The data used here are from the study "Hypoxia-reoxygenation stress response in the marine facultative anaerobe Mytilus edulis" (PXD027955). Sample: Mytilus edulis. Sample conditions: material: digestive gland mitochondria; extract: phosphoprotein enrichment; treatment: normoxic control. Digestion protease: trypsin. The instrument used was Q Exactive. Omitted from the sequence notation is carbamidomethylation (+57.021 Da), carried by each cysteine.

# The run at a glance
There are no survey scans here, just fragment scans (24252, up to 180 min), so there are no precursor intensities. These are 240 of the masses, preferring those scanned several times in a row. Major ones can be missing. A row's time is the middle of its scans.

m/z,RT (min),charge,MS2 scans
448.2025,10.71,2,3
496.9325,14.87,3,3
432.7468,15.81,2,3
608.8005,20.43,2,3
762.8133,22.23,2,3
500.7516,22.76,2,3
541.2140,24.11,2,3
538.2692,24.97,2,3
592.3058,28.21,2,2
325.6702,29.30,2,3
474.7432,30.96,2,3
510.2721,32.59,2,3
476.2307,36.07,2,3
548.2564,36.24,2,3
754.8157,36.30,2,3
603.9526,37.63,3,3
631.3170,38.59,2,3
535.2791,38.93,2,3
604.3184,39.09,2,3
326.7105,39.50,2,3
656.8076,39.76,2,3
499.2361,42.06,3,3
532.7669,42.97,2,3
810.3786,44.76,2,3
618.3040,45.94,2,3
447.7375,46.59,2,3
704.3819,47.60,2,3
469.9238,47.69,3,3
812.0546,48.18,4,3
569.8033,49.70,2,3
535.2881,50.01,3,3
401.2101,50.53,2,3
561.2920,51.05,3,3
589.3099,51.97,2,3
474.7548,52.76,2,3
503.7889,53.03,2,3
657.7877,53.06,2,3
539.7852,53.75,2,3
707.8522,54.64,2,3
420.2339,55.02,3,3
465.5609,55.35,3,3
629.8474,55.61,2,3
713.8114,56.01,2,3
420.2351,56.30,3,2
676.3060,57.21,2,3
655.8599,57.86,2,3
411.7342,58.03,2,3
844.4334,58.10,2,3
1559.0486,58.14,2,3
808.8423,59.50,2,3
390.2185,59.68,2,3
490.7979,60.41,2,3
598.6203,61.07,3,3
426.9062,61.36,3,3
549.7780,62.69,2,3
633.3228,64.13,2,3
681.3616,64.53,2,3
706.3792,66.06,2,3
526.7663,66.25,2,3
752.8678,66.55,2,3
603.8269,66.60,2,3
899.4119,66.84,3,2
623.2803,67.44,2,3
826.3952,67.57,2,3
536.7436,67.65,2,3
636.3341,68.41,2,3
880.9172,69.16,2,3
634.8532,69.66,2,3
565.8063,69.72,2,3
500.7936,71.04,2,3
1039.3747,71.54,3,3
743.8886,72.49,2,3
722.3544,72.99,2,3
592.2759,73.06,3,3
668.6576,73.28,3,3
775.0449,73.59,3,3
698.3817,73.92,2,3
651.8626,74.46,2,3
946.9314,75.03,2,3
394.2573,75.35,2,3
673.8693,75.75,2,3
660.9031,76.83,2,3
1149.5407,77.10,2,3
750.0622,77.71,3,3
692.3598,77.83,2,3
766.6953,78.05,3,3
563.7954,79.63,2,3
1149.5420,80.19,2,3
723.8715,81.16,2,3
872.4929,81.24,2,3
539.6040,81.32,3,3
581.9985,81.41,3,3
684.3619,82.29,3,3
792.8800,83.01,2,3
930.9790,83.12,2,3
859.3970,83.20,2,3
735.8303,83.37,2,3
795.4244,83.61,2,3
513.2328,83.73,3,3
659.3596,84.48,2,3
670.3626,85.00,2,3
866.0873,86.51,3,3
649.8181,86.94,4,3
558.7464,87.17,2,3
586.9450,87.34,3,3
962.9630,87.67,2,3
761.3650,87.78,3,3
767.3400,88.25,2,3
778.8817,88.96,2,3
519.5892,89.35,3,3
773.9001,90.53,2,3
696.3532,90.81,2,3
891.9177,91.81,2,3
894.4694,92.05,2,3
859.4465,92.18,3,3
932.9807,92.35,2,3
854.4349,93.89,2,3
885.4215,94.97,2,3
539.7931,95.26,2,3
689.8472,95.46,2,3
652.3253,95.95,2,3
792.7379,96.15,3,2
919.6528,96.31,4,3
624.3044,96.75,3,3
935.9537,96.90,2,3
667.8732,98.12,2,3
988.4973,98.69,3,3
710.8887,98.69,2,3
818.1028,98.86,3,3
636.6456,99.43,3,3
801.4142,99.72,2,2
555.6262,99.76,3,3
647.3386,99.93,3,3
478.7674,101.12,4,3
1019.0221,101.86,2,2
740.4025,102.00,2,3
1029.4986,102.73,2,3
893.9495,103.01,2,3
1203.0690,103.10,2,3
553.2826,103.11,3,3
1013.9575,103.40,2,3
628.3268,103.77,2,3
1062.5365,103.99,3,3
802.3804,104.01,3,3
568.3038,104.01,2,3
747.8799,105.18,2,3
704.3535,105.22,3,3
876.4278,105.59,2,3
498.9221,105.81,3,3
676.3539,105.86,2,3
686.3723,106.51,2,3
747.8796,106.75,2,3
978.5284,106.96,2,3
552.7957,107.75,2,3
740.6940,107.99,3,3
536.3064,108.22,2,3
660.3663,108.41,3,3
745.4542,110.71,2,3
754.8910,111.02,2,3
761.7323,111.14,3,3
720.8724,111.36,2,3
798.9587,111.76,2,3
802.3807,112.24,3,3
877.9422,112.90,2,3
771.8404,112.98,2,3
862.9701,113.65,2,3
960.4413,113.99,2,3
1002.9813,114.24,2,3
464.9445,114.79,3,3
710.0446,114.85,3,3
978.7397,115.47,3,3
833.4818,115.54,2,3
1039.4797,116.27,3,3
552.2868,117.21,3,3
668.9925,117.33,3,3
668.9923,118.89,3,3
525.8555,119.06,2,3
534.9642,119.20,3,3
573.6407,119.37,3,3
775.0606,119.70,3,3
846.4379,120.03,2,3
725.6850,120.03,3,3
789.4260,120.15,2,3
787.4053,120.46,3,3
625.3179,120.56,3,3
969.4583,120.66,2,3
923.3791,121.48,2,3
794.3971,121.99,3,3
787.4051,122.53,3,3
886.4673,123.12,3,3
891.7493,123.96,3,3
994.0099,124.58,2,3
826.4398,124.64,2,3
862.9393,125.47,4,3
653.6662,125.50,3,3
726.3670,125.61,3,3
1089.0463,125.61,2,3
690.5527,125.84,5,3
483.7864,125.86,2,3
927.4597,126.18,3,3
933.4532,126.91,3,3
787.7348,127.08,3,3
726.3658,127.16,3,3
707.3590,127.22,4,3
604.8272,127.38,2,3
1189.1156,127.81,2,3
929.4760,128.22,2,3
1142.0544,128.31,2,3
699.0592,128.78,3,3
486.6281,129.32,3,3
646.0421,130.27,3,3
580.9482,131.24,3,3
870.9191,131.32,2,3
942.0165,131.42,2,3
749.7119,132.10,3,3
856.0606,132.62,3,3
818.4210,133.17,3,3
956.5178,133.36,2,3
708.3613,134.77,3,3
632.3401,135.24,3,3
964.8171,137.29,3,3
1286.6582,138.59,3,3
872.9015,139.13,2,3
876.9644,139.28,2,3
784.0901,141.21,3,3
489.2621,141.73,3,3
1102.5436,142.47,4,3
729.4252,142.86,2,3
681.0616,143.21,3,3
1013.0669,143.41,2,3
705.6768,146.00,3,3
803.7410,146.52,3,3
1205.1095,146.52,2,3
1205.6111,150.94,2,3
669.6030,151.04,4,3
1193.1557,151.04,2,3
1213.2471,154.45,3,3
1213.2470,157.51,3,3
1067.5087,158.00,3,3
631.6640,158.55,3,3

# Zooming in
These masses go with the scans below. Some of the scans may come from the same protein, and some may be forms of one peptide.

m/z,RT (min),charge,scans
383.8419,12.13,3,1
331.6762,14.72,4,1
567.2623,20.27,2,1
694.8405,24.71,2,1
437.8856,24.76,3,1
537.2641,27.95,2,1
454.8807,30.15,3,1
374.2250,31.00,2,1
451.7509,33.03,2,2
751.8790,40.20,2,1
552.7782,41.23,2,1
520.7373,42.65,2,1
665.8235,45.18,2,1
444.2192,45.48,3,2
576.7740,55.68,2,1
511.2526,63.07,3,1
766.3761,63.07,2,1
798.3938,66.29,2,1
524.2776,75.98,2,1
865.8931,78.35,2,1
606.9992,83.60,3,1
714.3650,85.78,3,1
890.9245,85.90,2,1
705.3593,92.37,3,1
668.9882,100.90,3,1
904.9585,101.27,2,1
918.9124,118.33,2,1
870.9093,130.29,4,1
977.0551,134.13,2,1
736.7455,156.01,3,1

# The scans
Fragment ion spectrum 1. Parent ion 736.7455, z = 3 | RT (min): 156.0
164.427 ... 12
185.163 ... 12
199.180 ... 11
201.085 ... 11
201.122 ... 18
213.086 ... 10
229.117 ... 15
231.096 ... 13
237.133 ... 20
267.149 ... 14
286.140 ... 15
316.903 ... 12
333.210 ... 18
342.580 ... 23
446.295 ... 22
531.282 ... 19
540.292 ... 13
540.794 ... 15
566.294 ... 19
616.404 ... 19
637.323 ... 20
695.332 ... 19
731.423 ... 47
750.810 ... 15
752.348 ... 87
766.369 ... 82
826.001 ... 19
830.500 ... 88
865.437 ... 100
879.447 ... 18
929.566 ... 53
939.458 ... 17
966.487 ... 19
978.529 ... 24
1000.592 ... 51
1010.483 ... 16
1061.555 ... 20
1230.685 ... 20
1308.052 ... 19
Assigned peaks: y3+ +SVK at 333.21 | y4+ +L at 446.30 | y6+ +AV at 616.40 | y7+ +D at 731.42 | y8+ +V at 830.50 | y9+ +V at 929.57 | y10+ +A at 1000.59 | y12+ +TE at 1230.69 | b2+ +VH at 237.13 | b5+ +SEL at 566.29 | b6+ +A at 637.32 | b7+ +D at 752.35 | b8+ +L at 865.44 | b9+ +L at 978.53 | b10++ +T at 540.29 | b10-H2O+ at 1061.56 | b10-H2O++ at 531.28 | EA internal at 201.09 | LS internal at 201.12 | TE-H2O internal at 213.09 | DL internal at 229.12 | TE internal at 231.10 | VDA internal at 286.14 | b10++ isotope at 540.79
Sequences that fit:
- VHSELADLLTEAVVDAVLSVK: 99%
Source protein: CCT6 (MEDL_17464, A0A8S3R0A9)

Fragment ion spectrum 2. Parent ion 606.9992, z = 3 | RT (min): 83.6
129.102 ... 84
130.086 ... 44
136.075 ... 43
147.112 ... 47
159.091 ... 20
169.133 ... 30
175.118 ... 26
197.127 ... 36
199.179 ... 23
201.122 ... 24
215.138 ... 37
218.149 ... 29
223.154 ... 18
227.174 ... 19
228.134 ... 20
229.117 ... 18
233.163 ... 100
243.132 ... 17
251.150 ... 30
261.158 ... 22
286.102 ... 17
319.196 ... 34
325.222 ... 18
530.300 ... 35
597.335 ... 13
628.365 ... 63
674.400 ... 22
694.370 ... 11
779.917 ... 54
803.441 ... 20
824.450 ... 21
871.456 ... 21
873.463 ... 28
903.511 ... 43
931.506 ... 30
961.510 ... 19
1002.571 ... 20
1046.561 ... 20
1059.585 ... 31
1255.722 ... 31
Assigned peaks: y1+ +K at 147.11 | y2+ +A at 218.15 | y3+ +T at 319.20 | y6+ +ELL at 674.40 | y7+ +E at 803.44 | y8+ +Q at 931.51 | y9++ +K at 530.30 | y11+ +PV at 1255.72 | y11++ at 628.37 | y14++ +DST at 779.92 | b2+ +FL at 261.16 | y1-H2O+ at 129.10 | y1-NH3+ at 130.09 | y2-NH3+ at 201.12 | b8-NH3+ at 871.46 | a2+ at 233.16 | PV-CO internal at 169.13 | PV internal at 197.13 | LL-CO internal at 199.18 | LT internal at 215.14 | LL internal at 227.17 | LD internal at 229.12 | EL internal at 243.13 | PVK internal at 325.22
Sequences that fit:
- FLDSTPVKQEELLTAK: 99%
Source protein: Leucine-rich melanocyte differentiation-associated protein (MEDL_43935, A0A8S3TC92)

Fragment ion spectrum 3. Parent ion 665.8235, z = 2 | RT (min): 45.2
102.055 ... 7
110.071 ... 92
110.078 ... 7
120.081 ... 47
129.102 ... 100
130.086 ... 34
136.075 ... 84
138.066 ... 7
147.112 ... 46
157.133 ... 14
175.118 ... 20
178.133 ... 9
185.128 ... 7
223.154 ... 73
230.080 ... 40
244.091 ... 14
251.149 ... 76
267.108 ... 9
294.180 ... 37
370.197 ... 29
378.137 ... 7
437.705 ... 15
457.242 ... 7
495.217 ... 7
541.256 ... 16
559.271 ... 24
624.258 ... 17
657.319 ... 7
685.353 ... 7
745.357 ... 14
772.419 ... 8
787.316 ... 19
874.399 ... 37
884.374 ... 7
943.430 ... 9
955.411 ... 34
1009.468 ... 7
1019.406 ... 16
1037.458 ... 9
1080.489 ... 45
Assigned peaks: y1+ +K at 147.11 | y2+ +F at 294.18 | y3+ +Y at 457.24 | y5+ +VE at 685.35 | y7+ +EE at 943.43 | y8+ +H at 1080.49 | b2+ +HL at 251.15 | b6+ at 745.36 | b7+ +E at 874.40 | b7++ at 437.71 | b8+ +Y at 1037.46 | y1-H2O+ at 129.10 | y1-NH3+ at 130.09 | b3-H2O+ at 370.20 | a2+ at 223.15 | a8+ at 1009.47 | HE internal at 267.11 | HEEV internal at 495.22 | imm. E at 102.06 | imm. H at 110.07 | imm. F at 120.08 | imm. Y at 136.08
Sequences that fit:
- HLHEEVEYFK: 99%
Source protein: a variant or close relative of Heavy metal-binding protein HIP (P83425)

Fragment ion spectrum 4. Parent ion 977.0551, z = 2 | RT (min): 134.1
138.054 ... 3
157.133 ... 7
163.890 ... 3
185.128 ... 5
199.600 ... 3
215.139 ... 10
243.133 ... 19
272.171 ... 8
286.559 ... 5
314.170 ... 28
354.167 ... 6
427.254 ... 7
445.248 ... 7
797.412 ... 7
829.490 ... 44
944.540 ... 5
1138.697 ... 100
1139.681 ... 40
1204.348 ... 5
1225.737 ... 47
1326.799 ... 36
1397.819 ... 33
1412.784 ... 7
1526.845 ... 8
Assigned peaks: y2+ +PR at 272.17 | y7+ at 829.49 | y10+ +PIV at 1138.70 | y11+ +S at 1225.74 | y13+ +AT at 1397.82 | y14+ +E at 1526.85 | b2+ +AL at 185.13 | b3+ +E at 314.17 | b4+ +L at 427.25 | b8-H2O+ at 797.41 | a2+ at 157.13 | LE-CO internal at 215.14 | LE internal at 243.13
Sequences that fit:
- ALELEATSPIVPFTVIPR: 99%
Source protein: TTC7 (MEDL_64937, A0A8S3VAK3)

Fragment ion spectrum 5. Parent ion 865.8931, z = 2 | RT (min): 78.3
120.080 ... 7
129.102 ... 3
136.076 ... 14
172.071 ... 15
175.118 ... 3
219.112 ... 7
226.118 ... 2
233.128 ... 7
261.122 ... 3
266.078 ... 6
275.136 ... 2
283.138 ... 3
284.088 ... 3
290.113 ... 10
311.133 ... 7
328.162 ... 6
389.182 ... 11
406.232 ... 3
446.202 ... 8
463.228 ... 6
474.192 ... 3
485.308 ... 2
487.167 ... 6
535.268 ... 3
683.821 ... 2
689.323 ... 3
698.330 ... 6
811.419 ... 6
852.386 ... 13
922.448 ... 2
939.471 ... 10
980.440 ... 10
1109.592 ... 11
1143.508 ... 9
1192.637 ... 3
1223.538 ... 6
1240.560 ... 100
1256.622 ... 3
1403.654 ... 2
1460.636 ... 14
Assigned peaks: y1+ +R at 175.12 | y5+ at 689.32 | y6+ +Y at 852.39 | y7+ +Q at 980.44 | y9+ +PY at 1240.56 | y11+ +GY at 1460.64 | b2+ +GN at 172.07 | b4+ +VG at 328.16 | b10+ at 1143.51 | y9-NH3+ at 1223.54 | b4-NH3+ at 311.13 | b5-NH3+ at 474.19 | YP-CO internal at 233.13 | YP internal at 261.12 | PYQ internal at 389.18 | imm. Y at 136.08
Sequences that fit:
- GNVGYPYQYTYSYR: 99%
Source protein: ERGIC1 (MEDL_16667, A0A8S3QZH7)

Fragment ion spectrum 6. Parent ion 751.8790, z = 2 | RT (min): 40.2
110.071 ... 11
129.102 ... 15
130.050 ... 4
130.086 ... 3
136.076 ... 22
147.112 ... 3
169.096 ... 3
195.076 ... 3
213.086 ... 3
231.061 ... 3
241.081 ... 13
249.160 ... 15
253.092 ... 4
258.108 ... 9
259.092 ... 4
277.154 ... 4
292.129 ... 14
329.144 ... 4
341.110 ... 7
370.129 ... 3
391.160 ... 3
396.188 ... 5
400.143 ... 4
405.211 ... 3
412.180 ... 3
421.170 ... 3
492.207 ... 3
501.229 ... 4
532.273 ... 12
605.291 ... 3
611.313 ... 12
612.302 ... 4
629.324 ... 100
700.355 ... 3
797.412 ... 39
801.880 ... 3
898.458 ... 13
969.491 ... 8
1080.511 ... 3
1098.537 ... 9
Assigned peaks: y1+ +K at 147.11 | y5+ at 532.27 | y6+ +P at 629.32 | y7+ +A at 700.36 | y8+ +P at 797.41 | y9+ +T at 898.46 | y10+ +A at 969.49 | y11+ +E at 1098.54 | b2+ +IY at 277.15 | b3+ +Q at 405.21 | b5+ +EA at 605.29 | y1-H2O+ at 129.10 | y1-NH3+ at 130.09 | y6-H2O+ at 611.31 | y6-NH3+ at 612.30 | a2+ at 249.16 | PA internal at 169.10 | QE internal at 258.11 | YQ internal at 292.13 | QEA internal at 329.14 | PPSN internal at 396.19 | YQE internal at 421.17 | YQEA internal at 492.21 | imm. Y at 136.08
Sequences that fit:
- IYQEATPAPPSNSK: 99%
Source protein: SPAG9 (MEDL_18120, A0A8S3R385)

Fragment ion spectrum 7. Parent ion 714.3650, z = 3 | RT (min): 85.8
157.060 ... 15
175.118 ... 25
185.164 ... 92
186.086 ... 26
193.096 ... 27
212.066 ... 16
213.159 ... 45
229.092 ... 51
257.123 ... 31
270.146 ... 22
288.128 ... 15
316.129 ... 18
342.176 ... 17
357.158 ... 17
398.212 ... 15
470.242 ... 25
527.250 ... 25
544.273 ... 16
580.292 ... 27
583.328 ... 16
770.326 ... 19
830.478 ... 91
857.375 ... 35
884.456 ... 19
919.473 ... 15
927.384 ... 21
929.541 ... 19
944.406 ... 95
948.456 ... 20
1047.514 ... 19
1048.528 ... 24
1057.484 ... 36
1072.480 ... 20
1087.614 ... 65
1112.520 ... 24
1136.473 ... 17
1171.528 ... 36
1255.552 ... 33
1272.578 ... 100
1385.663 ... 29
Assigned peaks: y3+ +NHK at 398.21 | y4+ +E at 527.25 | y7+ +SNE at 857.38 | y8+ +S at 944.41 | y9+ +L at 1057.48 | y10+ +N at 1171.53 | y11+ +T at 1272.58 | y12+ +I at 1385.66 | b2+ +LV at 213.16 | y8-NH3+ at 927.38 | y11-NH3+ at 1255.55 | a2+ at 185.16 | AN internal at 186.09 | ANA internal at 257.12
Sequences that fit:
- LVTSVANAITNLSSNEENHK: 90%
Source protein: Armadillo repeat-containing domain-containing protein (MEDL_34993, A0A8S3SIK3)

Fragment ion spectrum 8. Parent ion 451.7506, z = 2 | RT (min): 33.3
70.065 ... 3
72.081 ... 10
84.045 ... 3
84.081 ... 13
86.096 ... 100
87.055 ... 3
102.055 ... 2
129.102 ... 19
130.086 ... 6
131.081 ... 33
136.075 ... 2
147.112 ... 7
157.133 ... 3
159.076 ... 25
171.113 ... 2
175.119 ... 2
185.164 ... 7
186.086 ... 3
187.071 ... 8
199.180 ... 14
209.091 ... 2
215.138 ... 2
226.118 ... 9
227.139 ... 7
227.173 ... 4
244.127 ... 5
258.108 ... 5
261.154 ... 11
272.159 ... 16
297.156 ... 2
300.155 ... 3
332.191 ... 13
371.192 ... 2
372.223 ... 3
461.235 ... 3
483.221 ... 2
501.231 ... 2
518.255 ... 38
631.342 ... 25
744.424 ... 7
Assigned peaks: y1+ +K at 147.11 | y2+ +N at 261.15 | y3+ +A at 332.19 | y4+ +E at 461.24 | y5+ +G at 518.26 | y6+ +L at 631.34 | y7+ +L at 744.42 | b2+ +SA at 159.08 | b3+ +L at 272.16 | y1-H2O+ at 129.10 | y1-NH3+ at 130.09 | y2-NH3+ at 244.13 | y5-NH3+ at 501.23 | a2+ at 131.08 | LG internal at 171.11 | AN internal at 186.09 | GE internal at 187.07 | LL-CO internal at 199.18 | LL internal at 227.17 | GEA internal at 258.11 | LGE internal at 300.16 | LGEA internal at 371.19 | imm. E-H2O at 84.05 | imm. K-NH3 at 84.08 | imm. L/I at 86.10 | imm. N at 87.06 | imm. E at 102.06
Sequences that fit:
- SALLGEANK: 99%
Source protein: Long-chain specific acyl-CoA dehydrogenase, mitochondrial (MEDL_44626, A0A8S3TNH9)

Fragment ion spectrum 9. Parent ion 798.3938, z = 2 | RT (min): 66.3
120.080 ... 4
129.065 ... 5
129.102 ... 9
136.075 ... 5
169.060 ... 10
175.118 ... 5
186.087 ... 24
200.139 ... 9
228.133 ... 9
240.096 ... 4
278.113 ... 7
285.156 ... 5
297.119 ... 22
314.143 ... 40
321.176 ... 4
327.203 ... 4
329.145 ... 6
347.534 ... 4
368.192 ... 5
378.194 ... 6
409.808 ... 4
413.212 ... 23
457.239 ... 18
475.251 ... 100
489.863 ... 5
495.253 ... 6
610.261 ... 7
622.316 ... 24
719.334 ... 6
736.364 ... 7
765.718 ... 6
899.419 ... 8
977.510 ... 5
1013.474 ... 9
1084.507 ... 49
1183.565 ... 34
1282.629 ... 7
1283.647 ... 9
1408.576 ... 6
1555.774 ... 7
Assigned peaks: y3+ +SSK at 321.18 | y4+ +G at 378.19 | y5+ +P at 475.25 | y6+ +F at 622.32 | y7+ +N at 736.36 | y8+ +Y at 899.42 | y9+ +N at 1013.47 | y10+ +A at 1084.51 | y11+ +V at 1183.57 | y12+ +V at 1282.63 | b2+ +GQ at 186.09 | b3+ +Q at 314.14 | b4+ +V at 413.21 | y1-H2O+ at 129.10 | y5-H2O+ at 457.24 | y7-NH3+ at 719.33 | b2-NH3+ at 169.06 | b3-NH3+ at 297.12 | b5-NH3+ at 495.25 | QV-CO internal at 200.14 | QV internal at 228.13 | NY internal at 278.11 | VAN internal at 285.16 | QVV internal at 327.20 | PGSS internal at 329.15 | imm. F at 120.08 | imm. Y at 136.08
Sequences that fit:
- GQQVVANYNFPGSSK: 99%
Source protein: Tyrosine-protein kinase (MEDL_5150, A0A8S3PZU0)

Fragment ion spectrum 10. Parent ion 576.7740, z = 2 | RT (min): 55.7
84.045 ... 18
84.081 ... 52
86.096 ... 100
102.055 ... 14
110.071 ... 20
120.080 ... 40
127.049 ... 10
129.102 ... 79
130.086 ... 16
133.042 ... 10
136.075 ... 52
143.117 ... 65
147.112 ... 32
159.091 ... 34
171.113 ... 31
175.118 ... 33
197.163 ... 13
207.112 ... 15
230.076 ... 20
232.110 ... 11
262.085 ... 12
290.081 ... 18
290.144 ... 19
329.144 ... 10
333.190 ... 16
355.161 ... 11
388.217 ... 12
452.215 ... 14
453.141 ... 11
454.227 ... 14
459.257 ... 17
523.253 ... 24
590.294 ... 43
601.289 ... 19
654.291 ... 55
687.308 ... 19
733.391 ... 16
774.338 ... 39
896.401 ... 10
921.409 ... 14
Assigned peaks: y1+ +K at 147.11 | y4+ +SM(ox)A at 452.22 | y5+ +A at 523.25 | y6+ +M at 654.29 | b2+ +GL at 171.11 | y1-H2O+ at 129.10 | y1-NH3+ at 130.09 | y4-CH4SO+ at 388.22 | y5-CH4SO+ at 459.26 | y6-CH4SO+ at 590.29 | a2+ at 143.12 | DNV internal at 329.14 | imm. K-NH3 at 84.08 | imm. L/I at 86.10
Sequences that fit:
- GLDNVMASM(ox)AK: 99%
Source protein: Long-chain specific acyl-CoA dehydrogenase, mitochondrial (MEDL_44626, A0A8S3TNH9)

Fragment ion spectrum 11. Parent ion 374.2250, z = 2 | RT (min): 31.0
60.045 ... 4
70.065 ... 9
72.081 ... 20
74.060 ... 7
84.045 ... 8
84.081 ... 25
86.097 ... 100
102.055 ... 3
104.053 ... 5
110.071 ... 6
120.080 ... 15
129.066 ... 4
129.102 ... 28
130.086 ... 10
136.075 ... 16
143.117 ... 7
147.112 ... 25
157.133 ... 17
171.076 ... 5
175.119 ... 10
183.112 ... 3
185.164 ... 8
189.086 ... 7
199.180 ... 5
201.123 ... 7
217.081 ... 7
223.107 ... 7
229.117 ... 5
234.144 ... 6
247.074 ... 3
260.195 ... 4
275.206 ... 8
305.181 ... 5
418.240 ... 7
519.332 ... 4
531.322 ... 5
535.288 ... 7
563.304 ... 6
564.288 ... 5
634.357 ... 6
Assigned peaks: y1+ +K at 147.11 | y3+ +SA at 305.18 | y5+ +MV at 535.29 | y1-H2O+ at 129.10 | y1-NH3+ at 130.09 | y2-NH3+ at 201.12 | a2+ at 185.16 | imm. S at 60.05 | imm. V at 72.08 | imm. K-NH3 at 84.08 | imm. L/I at 86.10 | imm. M at 104.05
Sequences that fit:
- VIMVSAK: 30%
Source protein: MnmE (MEDL_46574, A0A8S3TYR5), if the peptide is right

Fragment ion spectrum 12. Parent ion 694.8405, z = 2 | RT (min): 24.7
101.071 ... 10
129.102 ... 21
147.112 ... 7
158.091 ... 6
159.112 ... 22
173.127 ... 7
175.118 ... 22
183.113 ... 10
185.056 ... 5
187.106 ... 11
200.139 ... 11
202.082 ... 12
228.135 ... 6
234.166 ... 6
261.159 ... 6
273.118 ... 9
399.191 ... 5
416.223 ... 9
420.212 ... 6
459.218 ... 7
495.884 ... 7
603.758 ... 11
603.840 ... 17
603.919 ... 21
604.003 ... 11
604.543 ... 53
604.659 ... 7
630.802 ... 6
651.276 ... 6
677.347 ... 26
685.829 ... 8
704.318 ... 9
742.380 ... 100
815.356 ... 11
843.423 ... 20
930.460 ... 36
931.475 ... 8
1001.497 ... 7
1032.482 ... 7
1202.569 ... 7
Assigned peaks: y1+ +R at 175.12 | y4+ +PGS at 416.22 | y8+ at 742.38 | y9+ +T at 843.42 | y10+ +S at 930.46 | y11+ +A at 1001.50 | y13+ +SN at 1202.57 | b2+ +SV at 187.11 | b5+ +SNA at 459.22 | y1-NH3+ at 158.09 | a2+ at 159.11 | precursor-H2O++ at 685.83 | SN internal at 202.08 | SNA internal at 273.12
Sequences that fit:
- SVSNASTPAGTPGSR: 99%
Source protein: Disks large-associated protein 1 (MEDL_22900, A0A8S3RKP6)

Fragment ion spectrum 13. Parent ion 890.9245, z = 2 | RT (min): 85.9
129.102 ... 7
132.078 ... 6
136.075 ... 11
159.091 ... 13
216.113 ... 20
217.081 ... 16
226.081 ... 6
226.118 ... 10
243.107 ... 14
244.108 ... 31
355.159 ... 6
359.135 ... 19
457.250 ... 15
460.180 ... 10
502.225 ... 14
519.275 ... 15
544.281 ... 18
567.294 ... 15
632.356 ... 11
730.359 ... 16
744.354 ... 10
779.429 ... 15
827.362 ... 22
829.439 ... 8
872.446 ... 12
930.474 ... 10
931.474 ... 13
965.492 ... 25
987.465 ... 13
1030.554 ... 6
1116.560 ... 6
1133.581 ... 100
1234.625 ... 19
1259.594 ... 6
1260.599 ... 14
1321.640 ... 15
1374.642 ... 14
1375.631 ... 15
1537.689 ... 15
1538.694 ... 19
Assigned peaks: y4+ at 519.28 | y5+ +I at 632.36 | y6+ +F at 779.43 | y8+ +GE at 965.49 | y10+ +PA at 1133.58 | y10++ at 567.29 | y11+ +T at 1234.63 | y12+ +S at 1321.64 | b2+ +GW at 244.11 | b3+ +D at 359.14 | b4+ +T at 460.18 | y1-H2O+ at 129.10 | y10-NH3+ at 1116.56 | a2+ at 216.11 | DT internal at 217.08 | PAG internal at 226.12 | PAGE internal at 355.16 | PAGEF internal at 502.23 | imm. W at 159.09
Sequences that fit:
- GWDTSTPAGEFIEKDK: 99%
Source protein: Oxaloacetate tautomerase FAHD1, mitochondrial (MEDL_37561, A0A8S3T1B3)

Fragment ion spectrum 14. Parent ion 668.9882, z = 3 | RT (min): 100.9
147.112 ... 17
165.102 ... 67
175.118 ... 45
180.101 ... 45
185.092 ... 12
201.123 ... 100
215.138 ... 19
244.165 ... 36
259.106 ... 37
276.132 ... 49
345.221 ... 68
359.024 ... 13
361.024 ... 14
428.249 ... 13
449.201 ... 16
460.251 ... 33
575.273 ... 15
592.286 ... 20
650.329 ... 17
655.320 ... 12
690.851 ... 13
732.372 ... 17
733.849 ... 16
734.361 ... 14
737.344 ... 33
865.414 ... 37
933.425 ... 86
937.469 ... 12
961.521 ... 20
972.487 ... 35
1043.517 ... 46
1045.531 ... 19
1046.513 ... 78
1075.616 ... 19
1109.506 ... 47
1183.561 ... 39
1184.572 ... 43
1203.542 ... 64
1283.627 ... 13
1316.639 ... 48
Assigned peaks: y1+ +R at 175.12 | y3+ +GL at 345.22 | y4+ +D at 460.25 | y5+ +D at 575.27 | y8+ +TQE at 933.43 | y9+ +L at 1046.51 | y10+ +H at 1183.56 | y10++ at 592.29 | y13++ +SPV at 733.85 | b2+ +FQ at 276.13 | b2-NH3+ at 259.11 | y10+ isotope at 1184.57
Sequences that fit:
- FQFDSPVHLTQEDDGLR picked at isotope +1: 99%
Source protein: Vacuolar protein sorting-associated protein 16 homolog (MEDL_47456, A0A8S3TYA3)

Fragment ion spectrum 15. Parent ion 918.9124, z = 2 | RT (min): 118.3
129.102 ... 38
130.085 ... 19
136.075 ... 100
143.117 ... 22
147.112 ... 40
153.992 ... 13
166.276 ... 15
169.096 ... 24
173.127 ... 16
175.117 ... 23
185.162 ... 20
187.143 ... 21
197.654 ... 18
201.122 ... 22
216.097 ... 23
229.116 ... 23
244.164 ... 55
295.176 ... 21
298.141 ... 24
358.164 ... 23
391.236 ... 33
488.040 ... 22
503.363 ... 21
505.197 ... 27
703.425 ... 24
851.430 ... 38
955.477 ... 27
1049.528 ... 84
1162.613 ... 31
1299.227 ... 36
Assigned peaks: no assignments
Sequences that fit: unknown

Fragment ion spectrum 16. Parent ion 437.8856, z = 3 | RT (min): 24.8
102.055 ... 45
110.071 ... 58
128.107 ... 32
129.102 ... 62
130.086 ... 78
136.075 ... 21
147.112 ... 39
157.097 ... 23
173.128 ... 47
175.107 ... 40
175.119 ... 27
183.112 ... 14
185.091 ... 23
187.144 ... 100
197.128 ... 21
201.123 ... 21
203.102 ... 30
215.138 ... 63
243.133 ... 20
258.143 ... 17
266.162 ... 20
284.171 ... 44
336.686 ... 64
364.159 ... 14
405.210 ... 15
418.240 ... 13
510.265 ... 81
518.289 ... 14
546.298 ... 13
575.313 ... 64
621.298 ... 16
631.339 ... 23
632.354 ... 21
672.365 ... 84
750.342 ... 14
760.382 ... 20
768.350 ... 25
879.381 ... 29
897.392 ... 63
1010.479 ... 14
Assigned peaks: y1+ +K at 147.11 | y2+ +H at 284.17 | y4+ +PE at 510.27 | y6+ +EE at 768.35 | y7+ +E at 897.39 | y8+ +I at 1010.48 | b2+ +VT at 201.12 | y1-H2O+ at 129.10 | y1-NH3+ at 130.09 | y2-H2O+ at 266.16 | y5-H2O+ at 621.30 | y6-H2O+ at 750.34 | y7-H2O+ at 879.38 | b2-H2O+ at 183.11 | a2+ at 173.13 | PEH internal at 364.16 | imm. E at 102.06 | imm. H at 110.07
Sequences that fit:
- VTTIEEEPEHK: 99%
Source protein: Reticulon-like protein (MEDL_61993, A0A8S3UVX9)

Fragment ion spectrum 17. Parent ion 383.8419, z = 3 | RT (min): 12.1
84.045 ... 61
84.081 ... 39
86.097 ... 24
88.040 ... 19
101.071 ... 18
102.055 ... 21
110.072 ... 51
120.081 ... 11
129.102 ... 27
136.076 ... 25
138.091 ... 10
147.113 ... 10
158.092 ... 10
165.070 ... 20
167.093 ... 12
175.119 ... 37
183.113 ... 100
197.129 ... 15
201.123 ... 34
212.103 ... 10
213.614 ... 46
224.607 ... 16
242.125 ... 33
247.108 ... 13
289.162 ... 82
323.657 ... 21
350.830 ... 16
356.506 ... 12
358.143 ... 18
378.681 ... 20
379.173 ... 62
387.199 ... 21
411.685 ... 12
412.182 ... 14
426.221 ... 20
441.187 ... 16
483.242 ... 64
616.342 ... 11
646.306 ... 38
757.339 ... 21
Assigned peaks: y1+ +R at 175.12 | y3+ +GG at 289.16 | y4+ +H at 426.22 | y4++ at 213.61 | y5+ +G at 483.24 | y5++ at 242.13 | y6+ +Y at 646.31 | y6++ at 323.66 | y1-NH3+ at 158.09 | y7-NH3+ at 757.34 | y7-NH3++ at 379.17 | b3-H2O+ at 358.14 | a1+ at 102.06 | a2+ at 201.12 | imm. E-H2O at 84.05 | imm. Q at 101.07 | imm. H at 110.07 | imm. Y at 136.08
Sequences that fit:
- EVM(ox)QYGHGGR: 99%
Source protein: ERGIC1 (MEDL_16667, A0A8S3QZH7)

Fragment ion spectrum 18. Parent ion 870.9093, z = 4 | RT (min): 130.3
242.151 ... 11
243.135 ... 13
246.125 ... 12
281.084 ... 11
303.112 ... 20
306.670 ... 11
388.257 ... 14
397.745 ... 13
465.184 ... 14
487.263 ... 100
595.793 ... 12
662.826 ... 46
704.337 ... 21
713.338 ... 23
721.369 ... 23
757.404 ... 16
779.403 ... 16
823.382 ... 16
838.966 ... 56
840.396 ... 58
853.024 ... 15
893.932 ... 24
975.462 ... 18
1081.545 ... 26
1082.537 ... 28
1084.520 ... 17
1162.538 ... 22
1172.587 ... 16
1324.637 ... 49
Assigned peaks: y5+ at 487.26 | y8+ +HTD at 840.40 | y11+ +GAL at 1081.55 | y13+ +GW at 1324.64 | y13++ at 662.83 | y14++ +T at 713.34 | b3+ +AAC at 303.11 | b10+ at 1162.54 | y8-NH3+ at 823.38 | y14-H2O++ at 704.34 | GAL internal at 242.15
Sequences that fit:
- AACLPNKYEDFDGLVCTVTGWGALHTDGPGTR picked at isotope +2: 55%
Source protein: Uncharacterized protein (MEDL_8155, A0A8S3QEK0), if the peptide is right

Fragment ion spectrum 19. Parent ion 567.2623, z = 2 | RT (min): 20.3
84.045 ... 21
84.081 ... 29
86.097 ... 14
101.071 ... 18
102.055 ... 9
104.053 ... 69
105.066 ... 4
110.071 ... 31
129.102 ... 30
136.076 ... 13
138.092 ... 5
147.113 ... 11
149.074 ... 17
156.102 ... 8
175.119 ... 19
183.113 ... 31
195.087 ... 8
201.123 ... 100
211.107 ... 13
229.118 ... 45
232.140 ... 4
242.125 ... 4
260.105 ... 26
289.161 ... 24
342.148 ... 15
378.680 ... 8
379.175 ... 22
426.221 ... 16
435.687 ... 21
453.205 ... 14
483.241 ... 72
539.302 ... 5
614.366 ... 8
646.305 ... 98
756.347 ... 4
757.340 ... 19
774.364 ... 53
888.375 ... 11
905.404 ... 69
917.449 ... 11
Against scan 17, this peptide measures about 15.99 Da lighter. Shared peaks include that scan's y1+, y3+, y4+, y5+, y5++ and y6+.
Assigned peaks: y1+ +R at 175.12 | y2+ +G at 232.14 | y3+ +G at 289.16 | y4+ +H at 426.22 | y5+ +G at 483.24 | y5++ at 242.13 | y6+ +Y at 646.31 | y7+ +Q at 774.36 | y8+ +M at 905.40 | y8++ at 453.21 | b2+ +EV at 229.12 | y7-NH3+ at 757.34 | y7-NH3++ at 379.18 | y8-NH3+ at 888.38 | b2-H2O+ at 211.11 | b3-H2O+ at 342.15 | a1+ at 102.06 | a2+ at 201.12 | GH internal at 195.09 | MQ internal at 260.11 | imm. E-H2O at 84.05 | imm. Q at 101.07 | imm. M at 104.05 | imm. H at 110.07 | imm. Y at 136.08
Sequences that fit:
- EVMQYGHGGR: 99%
Source protein: ERGIC1 (MEDL_16667, A0A8S3QZH7)

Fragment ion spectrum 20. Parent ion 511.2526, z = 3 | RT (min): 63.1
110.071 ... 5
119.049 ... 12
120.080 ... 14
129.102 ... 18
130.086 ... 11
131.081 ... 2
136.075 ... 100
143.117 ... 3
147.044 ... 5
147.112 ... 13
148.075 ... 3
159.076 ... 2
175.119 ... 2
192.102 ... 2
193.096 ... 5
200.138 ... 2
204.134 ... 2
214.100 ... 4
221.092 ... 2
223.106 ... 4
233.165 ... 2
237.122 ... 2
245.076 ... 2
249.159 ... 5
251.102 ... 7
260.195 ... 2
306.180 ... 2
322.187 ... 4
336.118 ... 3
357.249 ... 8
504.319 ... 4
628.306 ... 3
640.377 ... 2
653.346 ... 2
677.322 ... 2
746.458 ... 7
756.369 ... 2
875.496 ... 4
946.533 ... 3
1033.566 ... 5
Assigned peaks: y1+ +K at 147.11 | y2+ +I at 260.20 | y3+ +P at 357.25 | y4+ +F at 504.32 | y7+ +GGK at 746.46 | y8+ +E at 875.50 | y9+ +A at 946.53 | y10+ +S at 1033.57 | b2+ +YG at 221.09 | b3+ +D at 336.12 | y1-H2O+ at 129.10 | y1-NH3+ at 130.09 | a2+ at 193.10 | SA-CO internal at 131.08 | SA internal at 159.08 | YS-CO internal at 223.11 | YS internal at 251.10 | imm. F at 120.08 | imm. Y at 136.08
Sequences that fit:
- YGDYSAEGGKFPIK: 99%
Source protein: Tyrosine-protein kinase (MEDL_5150, A0A8S3PZU0)

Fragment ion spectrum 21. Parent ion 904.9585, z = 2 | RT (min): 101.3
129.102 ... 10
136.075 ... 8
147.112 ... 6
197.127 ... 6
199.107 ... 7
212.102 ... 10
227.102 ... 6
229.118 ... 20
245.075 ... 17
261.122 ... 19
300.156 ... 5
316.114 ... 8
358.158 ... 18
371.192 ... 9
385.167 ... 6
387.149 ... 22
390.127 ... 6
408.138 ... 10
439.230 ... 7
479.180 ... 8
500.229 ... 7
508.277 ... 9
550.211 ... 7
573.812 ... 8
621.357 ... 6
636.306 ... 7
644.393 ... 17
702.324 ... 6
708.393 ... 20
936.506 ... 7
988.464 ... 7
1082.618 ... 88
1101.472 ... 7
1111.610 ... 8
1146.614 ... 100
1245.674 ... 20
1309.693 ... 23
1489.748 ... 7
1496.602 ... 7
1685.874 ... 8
Assigned peaks: y1+ +K at 147.11 | y4+ +M(ox)LT at 508.28 | y5+ +L at 621.36 | y6+ +S at 708.39 | y10+ at 1146.61 | y10++ at 573.81 | y11+ +Y at 1309.69 | b4+ at 371.19 | b5+ +E at 500.23 | y1-H2O+ at 129.10 | y6-CH4SO+ at 644.39 | y10-CH4SO+ at 1082.62 | y11-CH4SO+ at 1245.67 | y13-CH4SO+ at 1489.75 | ALD internal at 300.16 | LDE internal at 358.16 | DEY-H2O internal at 390.13 | DEY internal at 408.14 | PNNL internal at 439.23 | imm. Y at 136.08
Sequences that fit:
- AALDEYPNNLSLM(ox)LTK: 90%
Source protein: TTC7 (MEDL_64937, A0A8S3VAK3)

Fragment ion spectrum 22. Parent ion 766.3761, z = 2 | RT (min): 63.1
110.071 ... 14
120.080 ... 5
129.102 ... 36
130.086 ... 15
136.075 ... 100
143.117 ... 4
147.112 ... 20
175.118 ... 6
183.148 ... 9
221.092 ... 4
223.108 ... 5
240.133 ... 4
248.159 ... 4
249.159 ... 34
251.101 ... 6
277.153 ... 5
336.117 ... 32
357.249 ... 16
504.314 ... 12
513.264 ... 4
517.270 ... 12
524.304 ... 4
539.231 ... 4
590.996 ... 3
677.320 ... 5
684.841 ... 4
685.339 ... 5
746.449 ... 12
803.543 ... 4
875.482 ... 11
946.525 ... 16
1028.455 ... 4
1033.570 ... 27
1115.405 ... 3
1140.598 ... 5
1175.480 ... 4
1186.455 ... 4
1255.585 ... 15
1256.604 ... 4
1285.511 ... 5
Same neutral mass as scan 20, at another charge and at about the same time. The peaks in common include scan 20's b3+, y1+, y3+, y4+, y7+, y8+, y9+ and y10+.
Assigned peaks: y1+ +K at 147.11 | y3+ +PI at 357.25 | y4+ +F at 504.31 | y7+ +GGK at 746.45 | y8+ +E at 875.48 | y9+ +A at 946.53 | y10+ +S at 1033.57 | y13++ +GDY at 684.84 | b2+ +YG at 221.09 | b3+ +D at 336.12 | b11+ at 1175.48 | y1-H2O+ at 129.10 | y1-NH3+ at 130.09 | YS-CO internal at 223.11 | YS internal at 251.10 | imm. F at 120.08 | imm. Y at 136.08 | y13++ isotope at 685.34
Sequences that fit:
- YGDYSAEGGKFPIK: 99%
Source protein: Tyrosine-protein kinase (MEDL_5150, A0A8S3PZU0)

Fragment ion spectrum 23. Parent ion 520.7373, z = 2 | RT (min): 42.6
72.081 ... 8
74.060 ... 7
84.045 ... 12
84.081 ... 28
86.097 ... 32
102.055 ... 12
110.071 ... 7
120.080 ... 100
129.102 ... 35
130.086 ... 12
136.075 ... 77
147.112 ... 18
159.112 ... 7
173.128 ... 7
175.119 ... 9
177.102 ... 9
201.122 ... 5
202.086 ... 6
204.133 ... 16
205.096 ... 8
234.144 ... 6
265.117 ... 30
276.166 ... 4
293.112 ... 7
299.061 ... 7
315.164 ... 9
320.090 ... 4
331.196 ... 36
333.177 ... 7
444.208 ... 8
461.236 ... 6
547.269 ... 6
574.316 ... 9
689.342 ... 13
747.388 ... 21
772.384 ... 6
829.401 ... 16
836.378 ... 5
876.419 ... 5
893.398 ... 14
Assigned peaks: y1+ +K at 147.11 | y2+ +G at 204.13 | y3+ +E at 333.18 | y4+ +Q at 461.24 | y5+ +L at 574.32 | y6+ +D at 689.34 | y7+ +M(ox) at 836.38 | y8+ +G at 893.40 | b2+ +FG at 205.10 | y1-H2O+ at 129.10 | y1-NH3+ at 130.09 | y3-H2O+ at 315.16 | y4-NH3+ at 444.21 | y7-CH4SO+ at 772.38 | y8-CH4SO+ at 829.40 | a2+ at 177.10 | GM(ox)D internal at 320.09 | imm. E-H2O at 84.05 | imm. K-NH3 at 84.08 | imm. L/I at 86.10 | imm. E at 102.06 | imm. F at 120.08
Sequences that fit:
- FGM(ox)DLQEGK: 99%
Source protein: ERGIC1 (MEDL_16667, A0A8S3QZH7)

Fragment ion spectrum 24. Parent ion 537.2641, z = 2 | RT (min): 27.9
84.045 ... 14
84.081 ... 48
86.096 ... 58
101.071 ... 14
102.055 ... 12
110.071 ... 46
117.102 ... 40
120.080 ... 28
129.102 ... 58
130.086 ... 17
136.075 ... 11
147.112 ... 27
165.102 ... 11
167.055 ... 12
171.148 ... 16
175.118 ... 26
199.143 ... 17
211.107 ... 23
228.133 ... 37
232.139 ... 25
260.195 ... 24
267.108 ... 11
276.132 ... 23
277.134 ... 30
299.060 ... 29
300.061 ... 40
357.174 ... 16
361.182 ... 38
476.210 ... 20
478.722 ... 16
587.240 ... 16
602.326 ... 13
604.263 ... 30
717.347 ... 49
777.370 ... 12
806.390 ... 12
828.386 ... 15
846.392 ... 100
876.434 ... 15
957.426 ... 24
Assigned peaks: y1+ +R at 175.12 | y2+ +G at 232.14 | y3+ +E at 361.18 | y4+ +D at 476.21 | y5+ +Q at 604.26 | y6+ +L at 717.35 | y7+ +E at 846.39 | b2+ +VQ at 228.13 | b3+ +E at 357.17 | y5-NH3+ at 587.24 | y7-H2O+ at 828.39 | y8-NH3+ at 957.43 | y8-H2O++ at 478.72 | b2-NH3+ at 211.11 | imm. E-H2O at 84.05 | imm. L/I at 86.10 | imm. Q at 101.07 | imm. E at 102.06
Sequences that fit:
- VQELQDEGR: 99%
Source protein: DDRGK domain-containing protein 1 (MEDL_63397, A0A8S3VA47)

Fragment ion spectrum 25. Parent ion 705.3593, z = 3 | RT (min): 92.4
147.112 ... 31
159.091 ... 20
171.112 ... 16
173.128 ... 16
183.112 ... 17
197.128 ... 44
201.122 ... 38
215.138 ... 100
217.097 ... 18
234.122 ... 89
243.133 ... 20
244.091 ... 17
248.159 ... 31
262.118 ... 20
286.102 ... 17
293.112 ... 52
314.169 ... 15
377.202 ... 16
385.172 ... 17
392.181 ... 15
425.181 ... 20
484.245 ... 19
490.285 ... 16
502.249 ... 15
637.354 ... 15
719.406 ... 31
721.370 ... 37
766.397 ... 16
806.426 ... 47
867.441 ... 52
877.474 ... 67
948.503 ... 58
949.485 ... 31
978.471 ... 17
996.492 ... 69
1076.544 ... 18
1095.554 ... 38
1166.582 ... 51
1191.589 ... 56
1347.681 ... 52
Assigned peaks: y1+ +K at 147.11 | y6+ at 719.41 | y7+ +S at 806.43 | y8+ +A at 877.47 | y9+ +A at 948.50 | y11+ +DQ at 1191.59 | y13+ +GV at 1347.68 | b2+ +NF at 262.12 | b3+ +Y at 425.18 | a2+ at 234.12 | YEV internal at 392.18
Sequences that fit:
- NFYEVLGVDQAASSSEIRK picked at isotope +1: 99%
Source protein: DNAJC1 (MEDL_8328, A0A8S3Q895)

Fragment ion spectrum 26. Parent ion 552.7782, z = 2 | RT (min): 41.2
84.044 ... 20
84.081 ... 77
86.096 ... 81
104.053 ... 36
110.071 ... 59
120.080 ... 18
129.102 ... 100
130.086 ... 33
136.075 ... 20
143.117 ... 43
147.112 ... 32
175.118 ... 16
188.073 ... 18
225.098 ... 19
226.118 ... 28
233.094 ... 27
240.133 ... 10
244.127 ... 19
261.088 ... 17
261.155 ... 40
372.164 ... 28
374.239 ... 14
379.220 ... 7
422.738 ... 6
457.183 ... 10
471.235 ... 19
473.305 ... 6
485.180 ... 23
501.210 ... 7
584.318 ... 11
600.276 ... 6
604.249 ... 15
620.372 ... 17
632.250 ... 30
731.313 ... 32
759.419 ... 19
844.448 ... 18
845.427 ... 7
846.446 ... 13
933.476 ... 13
Assigned peaks: y1+ +K at 147.11 | y2+ +N at 261.16 | y3+ +I at 374.24 | y4+ +V at 473.31 | y5+ +F at 620.37 | y6++ +H at 379.22 | y7++ +S at 422.74 | b2+ +ME at 261.09 | b4+ +SH at 485.18 | b5+ +F at 632.25 | b6+ +V at 731.31 | y1-H2O+ at 129.10 | y1-NH3+ at 130.09 | y2-NH3+ at 244.13 | a2+ at 233.09 | a4+ at 457.18 | a5+ at 604.25 | SH internal at 225.10 | SHF internal at 372.16 | SHFV internal at 471.24 | ESHF internal at 501.21 | imm. E-H2O at 84.04 | imm. K-NH3 at 84.08 | imm. L/I at 86.10 | imm. M at 104.05 | imm. H at 110.07 | imm. F at 120.08
Sequences that fit:
- MESHFVINK: 99%
Source protein: ERGIC1 (MEDL_16667, A0A8S3QZH7)

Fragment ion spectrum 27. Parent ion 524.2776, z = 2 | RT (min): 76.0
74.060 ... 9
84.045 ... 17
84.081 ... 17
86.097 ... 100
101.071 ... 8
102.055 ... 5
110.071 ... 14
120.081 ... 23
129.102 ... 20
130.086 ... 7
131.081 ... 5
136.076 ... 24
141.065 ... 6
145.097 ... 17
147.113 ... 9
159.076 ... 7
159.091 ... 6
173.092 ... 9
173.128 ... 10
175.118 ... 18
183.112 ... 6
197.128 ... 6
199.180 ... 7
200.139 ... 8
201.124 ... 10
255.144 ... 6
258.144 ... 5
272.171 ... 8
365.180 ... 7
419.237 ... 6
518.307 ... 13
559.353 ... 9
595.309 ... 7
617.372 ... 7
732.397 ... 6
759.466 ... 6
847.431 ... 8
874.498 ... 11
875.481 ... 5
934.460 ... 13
Assigned peaks: y1+ +R at 175.12 | y2+ +P at 272.17 | y3+ +F at 419.24 | y4+ +V at 518.31 | y5+ +V at 617.37 | y6+ +D at 732.40 | y7+ +D at 847.43 | y8+ +S at 934.46 | b2+ +LS at 201.12 | y2-NH3+ at 255.14 | b2-H2O+ at 183.11 | a2+ at 173.13 | imm. L/I at 86.10 | imm. F at 120.08
Sequences that fit:
- LSDDVVFPR: 99%
Source protein: Leucine-rich melanocyte differentiation-associated protein (MEDL_43935, A0A8S3TC92)

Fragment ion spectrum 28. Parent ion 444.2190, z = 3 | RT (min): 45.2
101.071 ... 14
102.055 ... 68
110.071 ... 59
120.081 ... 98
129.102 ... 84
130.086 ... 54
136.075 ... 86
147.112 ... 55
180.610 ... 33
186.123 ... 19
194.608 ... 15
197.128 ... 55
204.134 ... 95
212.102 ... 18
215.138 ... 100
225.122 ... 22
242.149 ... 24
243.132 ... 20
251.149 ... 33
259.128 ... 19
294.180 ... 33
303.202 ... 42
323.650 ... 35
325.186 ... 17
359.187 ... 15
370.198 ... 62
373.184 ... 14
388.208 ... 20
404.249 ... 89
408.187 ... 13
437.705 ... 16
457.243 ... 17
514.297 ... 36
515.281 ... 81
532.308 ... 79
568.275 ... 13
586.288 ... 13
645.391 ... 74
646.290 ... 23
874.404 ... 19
The same neutral mass as scan 3, in a different charge state and at about the same time. Shared peaks include scan 3's b2+, b7+, b7++, y1+, y2+ and y3+.
Assigned peaks: y1+ +K at 147.11 | y2+ +F at 294.18 | y3+ +Y at 457.24 | y4+ +E at 586.29 | b2+ +HL at 251.15 | b3+ +H at 388.21 | b3++ at 194.61 | b4++ +E at 259.13 | b5+ +E at 646.29 | b5++ at 323.65 | b6++ +V at 373.18 | b7+ +E at 874.40 | b7++ at 437.71 | y1-H2O+ at 129.10 | y1-NH3+ at 130.09 | y4-H2O+ at 568.28 | b3-H2O+ at 370.20 | imm. E at 102.06 | imm. H at 110.07 | imm. F at 120.08 | imm. Y at 136.08
Sequences that fit:
- HLHEEVEYFK: 99%
Source protein: a variant or close relative of Heavy metal-binding protein HIP (P83425)

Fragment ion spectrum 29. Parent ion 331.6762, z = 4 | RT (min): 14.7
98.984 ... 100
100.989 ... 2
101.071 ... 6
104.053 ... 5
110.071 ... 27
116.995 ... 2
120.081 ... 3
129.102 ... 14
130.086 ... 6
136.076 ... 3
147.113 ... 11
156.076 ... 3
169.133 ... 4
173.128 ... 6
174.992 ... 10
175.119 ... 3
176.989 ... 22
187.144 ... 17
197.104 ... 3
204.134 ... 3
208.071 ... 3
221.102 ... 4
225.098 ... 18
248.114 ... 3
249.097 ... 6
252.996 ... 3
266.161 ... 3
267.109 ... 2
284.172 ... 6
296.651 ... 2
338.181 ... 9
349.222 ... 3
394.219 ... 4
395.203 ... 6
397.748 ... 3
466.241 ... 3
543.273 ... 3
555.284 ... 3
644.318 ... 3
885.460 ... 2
Assigned peaks: y1+ +K at 147.11 | y2+ +H at 284.17 | y4+ +MQ at 543.27 | y5+ +T at 644.32 | y7+ +LQ at 885.46 | y9++ +SH at 555.28 | y1-H2O+ at 129.10 | y1-NH3+ at 130.09 | y2-H2O+ at 266.16 | y3-H2O+ at 394.22 | y3-NH3+ at 395.20 | a2+ at 187.14 | LSH internal at 338.18 | SHLQ internal at 466.24 | imm. Q at 101.07 | imm. M at 104.05 | imm. H at 110.07
Sequences that fit:
- TLSHLQTMQHK: 99%
Source protein: Long-chain specific acyl-CoA dehydrogenase, mitochondrial (MEDL_44626, A0A8S3TNH9)

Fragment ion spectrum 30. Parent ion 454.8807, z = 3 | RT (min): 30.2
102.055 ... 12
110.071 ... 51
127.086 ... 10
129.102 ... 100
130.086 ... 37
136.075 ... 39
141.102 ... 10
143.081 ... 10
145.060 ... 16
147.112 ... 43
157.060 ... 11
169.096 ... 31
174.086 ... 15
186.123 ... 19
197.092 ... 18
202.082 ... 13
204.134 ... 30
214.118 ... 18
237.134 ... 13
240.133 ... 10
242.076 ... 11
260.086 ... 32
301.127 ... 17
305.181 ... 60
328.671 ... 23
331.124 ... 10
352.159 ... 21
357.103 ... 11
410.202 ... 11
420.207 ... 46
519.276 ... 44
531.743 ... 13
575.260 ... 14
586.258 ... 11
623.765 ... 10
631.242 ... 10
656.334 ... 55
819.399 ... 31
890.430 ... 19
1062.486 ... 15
Assigned peaks: y1+ +K at 147.11 | y2+ +G at 204.13 | y3+ +T at 305.18 | y4+ +D at 420.21 | y5+ +V at 519.28 | y6+ +H at 656.33 | y6++ at 328.67 | y7+ +Y at 819.40 | y7++ at 410.20 | y8+ +A at 890.43 | y10+ +GD at 1062.49 | y10++ at 531.74 | y11++ +S at 575.26 | b2+ +VN at 214.12 | y1-H2O+ at 129.10 | y1-NH3+ at 130.09 | y12-NH3++ at 623.77 | b2-NH3+ at 197.09 | a2+ at 186.12 | SG internal at 145.06 | NS-CO internal at 174.09 | NS internal at 202.08 | HV internal at 237.13 | SGD-H2O internal at 242.08 | SGD internal at 260.09 | YH internal at 301.13 | SGDA internal at 331.12 | HVD internal at 352.16 | imm. H at 110.07 | imm. Y at 136.08
Sequences that fit:
- VNSGDAYHVDTGK: 99%
Source protein: Heavy metal-binding protein HIP (P83425)

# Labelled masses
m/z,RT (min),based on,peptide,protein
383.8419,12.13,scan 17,EVM(ox)QYGHGGR,ERGIC1 (A0A8S3QZH7)
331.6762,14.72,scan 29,TLSHLQTMQHK,"Long-chain specific acyl-CoA dehydrogenase, mitochondrial (A0A8S3TNH9)"
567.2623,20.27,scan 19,EVMQYGHGGR,ERGIC1 (A0A8S3QZH7)
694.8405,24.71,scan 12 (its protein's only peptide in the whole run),SVSNASTPAGTPGSR,Disks large-associated protein 1 (A0A8S3RKP6) (rests on one peptide)
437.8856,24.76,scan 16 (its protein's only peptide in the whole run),VTTIEEEPEHK,Reticulon-like protein (A0A8S3UVX9) (rests on one peptide)
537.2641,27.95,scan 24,VQELQDEGR,DDRGK domain-containing protein 1 (A0A8S3VA47)
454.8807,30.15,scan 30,VNSGDAYHVDTGK,Heavy metal-binding protein HIP (P83425)
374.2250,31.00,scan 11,VIMVSAK (only a guess),"MnmE (A0A8S3TYR5), if the peptide is right"
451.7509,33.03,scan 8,SALLGEANK,"Long-chain specific acyl-CoA dehydrogenase, mitochondrial (A0A8S3TNH9)"
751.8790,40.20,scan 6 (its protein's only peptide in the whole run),IYQEATPAPPSNSK,SPAG9 (A0A8S3R385) (rests on one peptide)
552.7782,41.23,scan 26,MESHFVINK,ERGIC1 (A0A8S3QZH7)
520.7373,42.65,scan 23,FGM(ox)DLQEGK,ERGIC1 (A0A8S3QZH7)
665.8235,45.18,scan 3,HLHEEVEYFK,a variant or close relative of Heavy metal-binding protein HIP (P83425)
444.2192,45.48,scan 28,HLHEEVEYFK,a variant or close relative of Heavy metal-binding protein HIP (P83425)
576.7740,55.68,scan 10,GLDNVMASM(ox)AK,"Long-chain specific acyl-CoA dehydrogenase, mitochondrial (A0A8S3TNH9)"
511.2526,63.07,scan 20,YGDYSAEGGKFPIK,Tyrosine-protein kinase (A0A8S3PZU0)
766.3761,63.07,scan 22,YGDYSAEGGKFPIK,Tyrosine-protein kinase (A0A8S3PZU0)
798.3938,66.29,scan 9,GQQVVANYNFPGSSK,Tyrosine-protein kinase (A0A8S3PZU0)
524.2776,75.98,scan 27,LSDDVVFPR,Leucine-rich melanocyte differentiation-associated protein (A0A8S3TC92)
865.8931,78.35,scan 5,GNVGYPYQYTYSYR,ERGIC1 (A0A8S3QZH7)
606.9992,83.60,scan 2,FLDSTPVKQEELLTAK,Leucine-rich melanocyte differentiation-associated protein (A0A8S3TC92)
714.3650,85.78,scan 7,LVTSVANAITNLSSNEENHK,Armadillo repeat-containing domain-containing protein (A0A8S3SIK3)
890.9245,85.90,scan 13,GWDTSTPAGEFIEKDK,"Oxaloacetate tautomerase FAHD1, mitochondrial (A0A8S3T1B3)"
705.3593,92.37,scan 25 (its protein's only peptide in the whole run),NFYEVLGVDQAASSSEIRK picked at isotope +1,DNAJC1 (A0A8S3Q895) (rests on one peptide)
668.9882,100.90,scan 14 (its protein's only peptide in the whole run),FQFDSPVHLTQEDDGLR picked at isotope +1,Vacuolar protein sorting-associated protein 16 homolog (A0A8S3TYA3) (rests on one peptide)
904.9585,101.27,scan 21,AALDEYPNNLSLM(ox)LTK,TTC7 (A0A8S3VAK3)
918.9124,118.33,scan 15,unknown,-
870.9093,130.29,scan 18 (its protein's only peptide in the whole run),AACLPNKYEDFDGLVCTVTGWGALHTDGPGTR picked at isotope +2 (uncertain),"Uncharacterized protein (A0A8S3QEK0), if the peptide is right (rests on one peptide)"
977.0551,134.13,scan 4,ALELEATSPIVPFTVIPR,TTC7 (A0A8S3VAK3)
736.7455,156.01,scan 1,VHSELADLLTEAVVDAVLSVK,CCT6 (A0A8S3R0A9)

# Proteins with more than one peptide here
- Scans 2 and 27: 2 peptides of Leucine-rich melanocyte differentiation-associated protein (MEDL_43935, A0A8S3TC92). These scans cover residues 81-89 and 161-176 of its 262 residues.
- Scans 3, 28 and 30: 2 peptides of Heavy metal-binding protein HIP (P83425) or of its close relatives.
- Scans 4 and 21: 2 peptides of TTC7 (MEDL_64937, A0A8S3VAK3). These scans cover residues 524-539 and 779-796 of its 799 residues.
- Scans 5, 17, 19, 23 and 26: 4 peptides of ERGIC1 (MEDL_16667, A0A8S3QZH7). These scans cover residues 116-124, 154-162, 201-214 and 250-259 of its 325 residues.
- Scans 8, 10 and 29: 3 peptides of Long-chain specific acyl-CoA dehydrogenase, mitochondrial (MEDL_44626, A0A8S3TNH9). These scans cover residues 278-286, 330-340 and 366-376 of its 436 residues.
- Scans 9, 20 and 22: 2 peptides of Tyrosine-protein kinase (MEDL_5150, A0A8S3PZU0). These scans cover residues 14-28 and 335-348 of its 445 residues.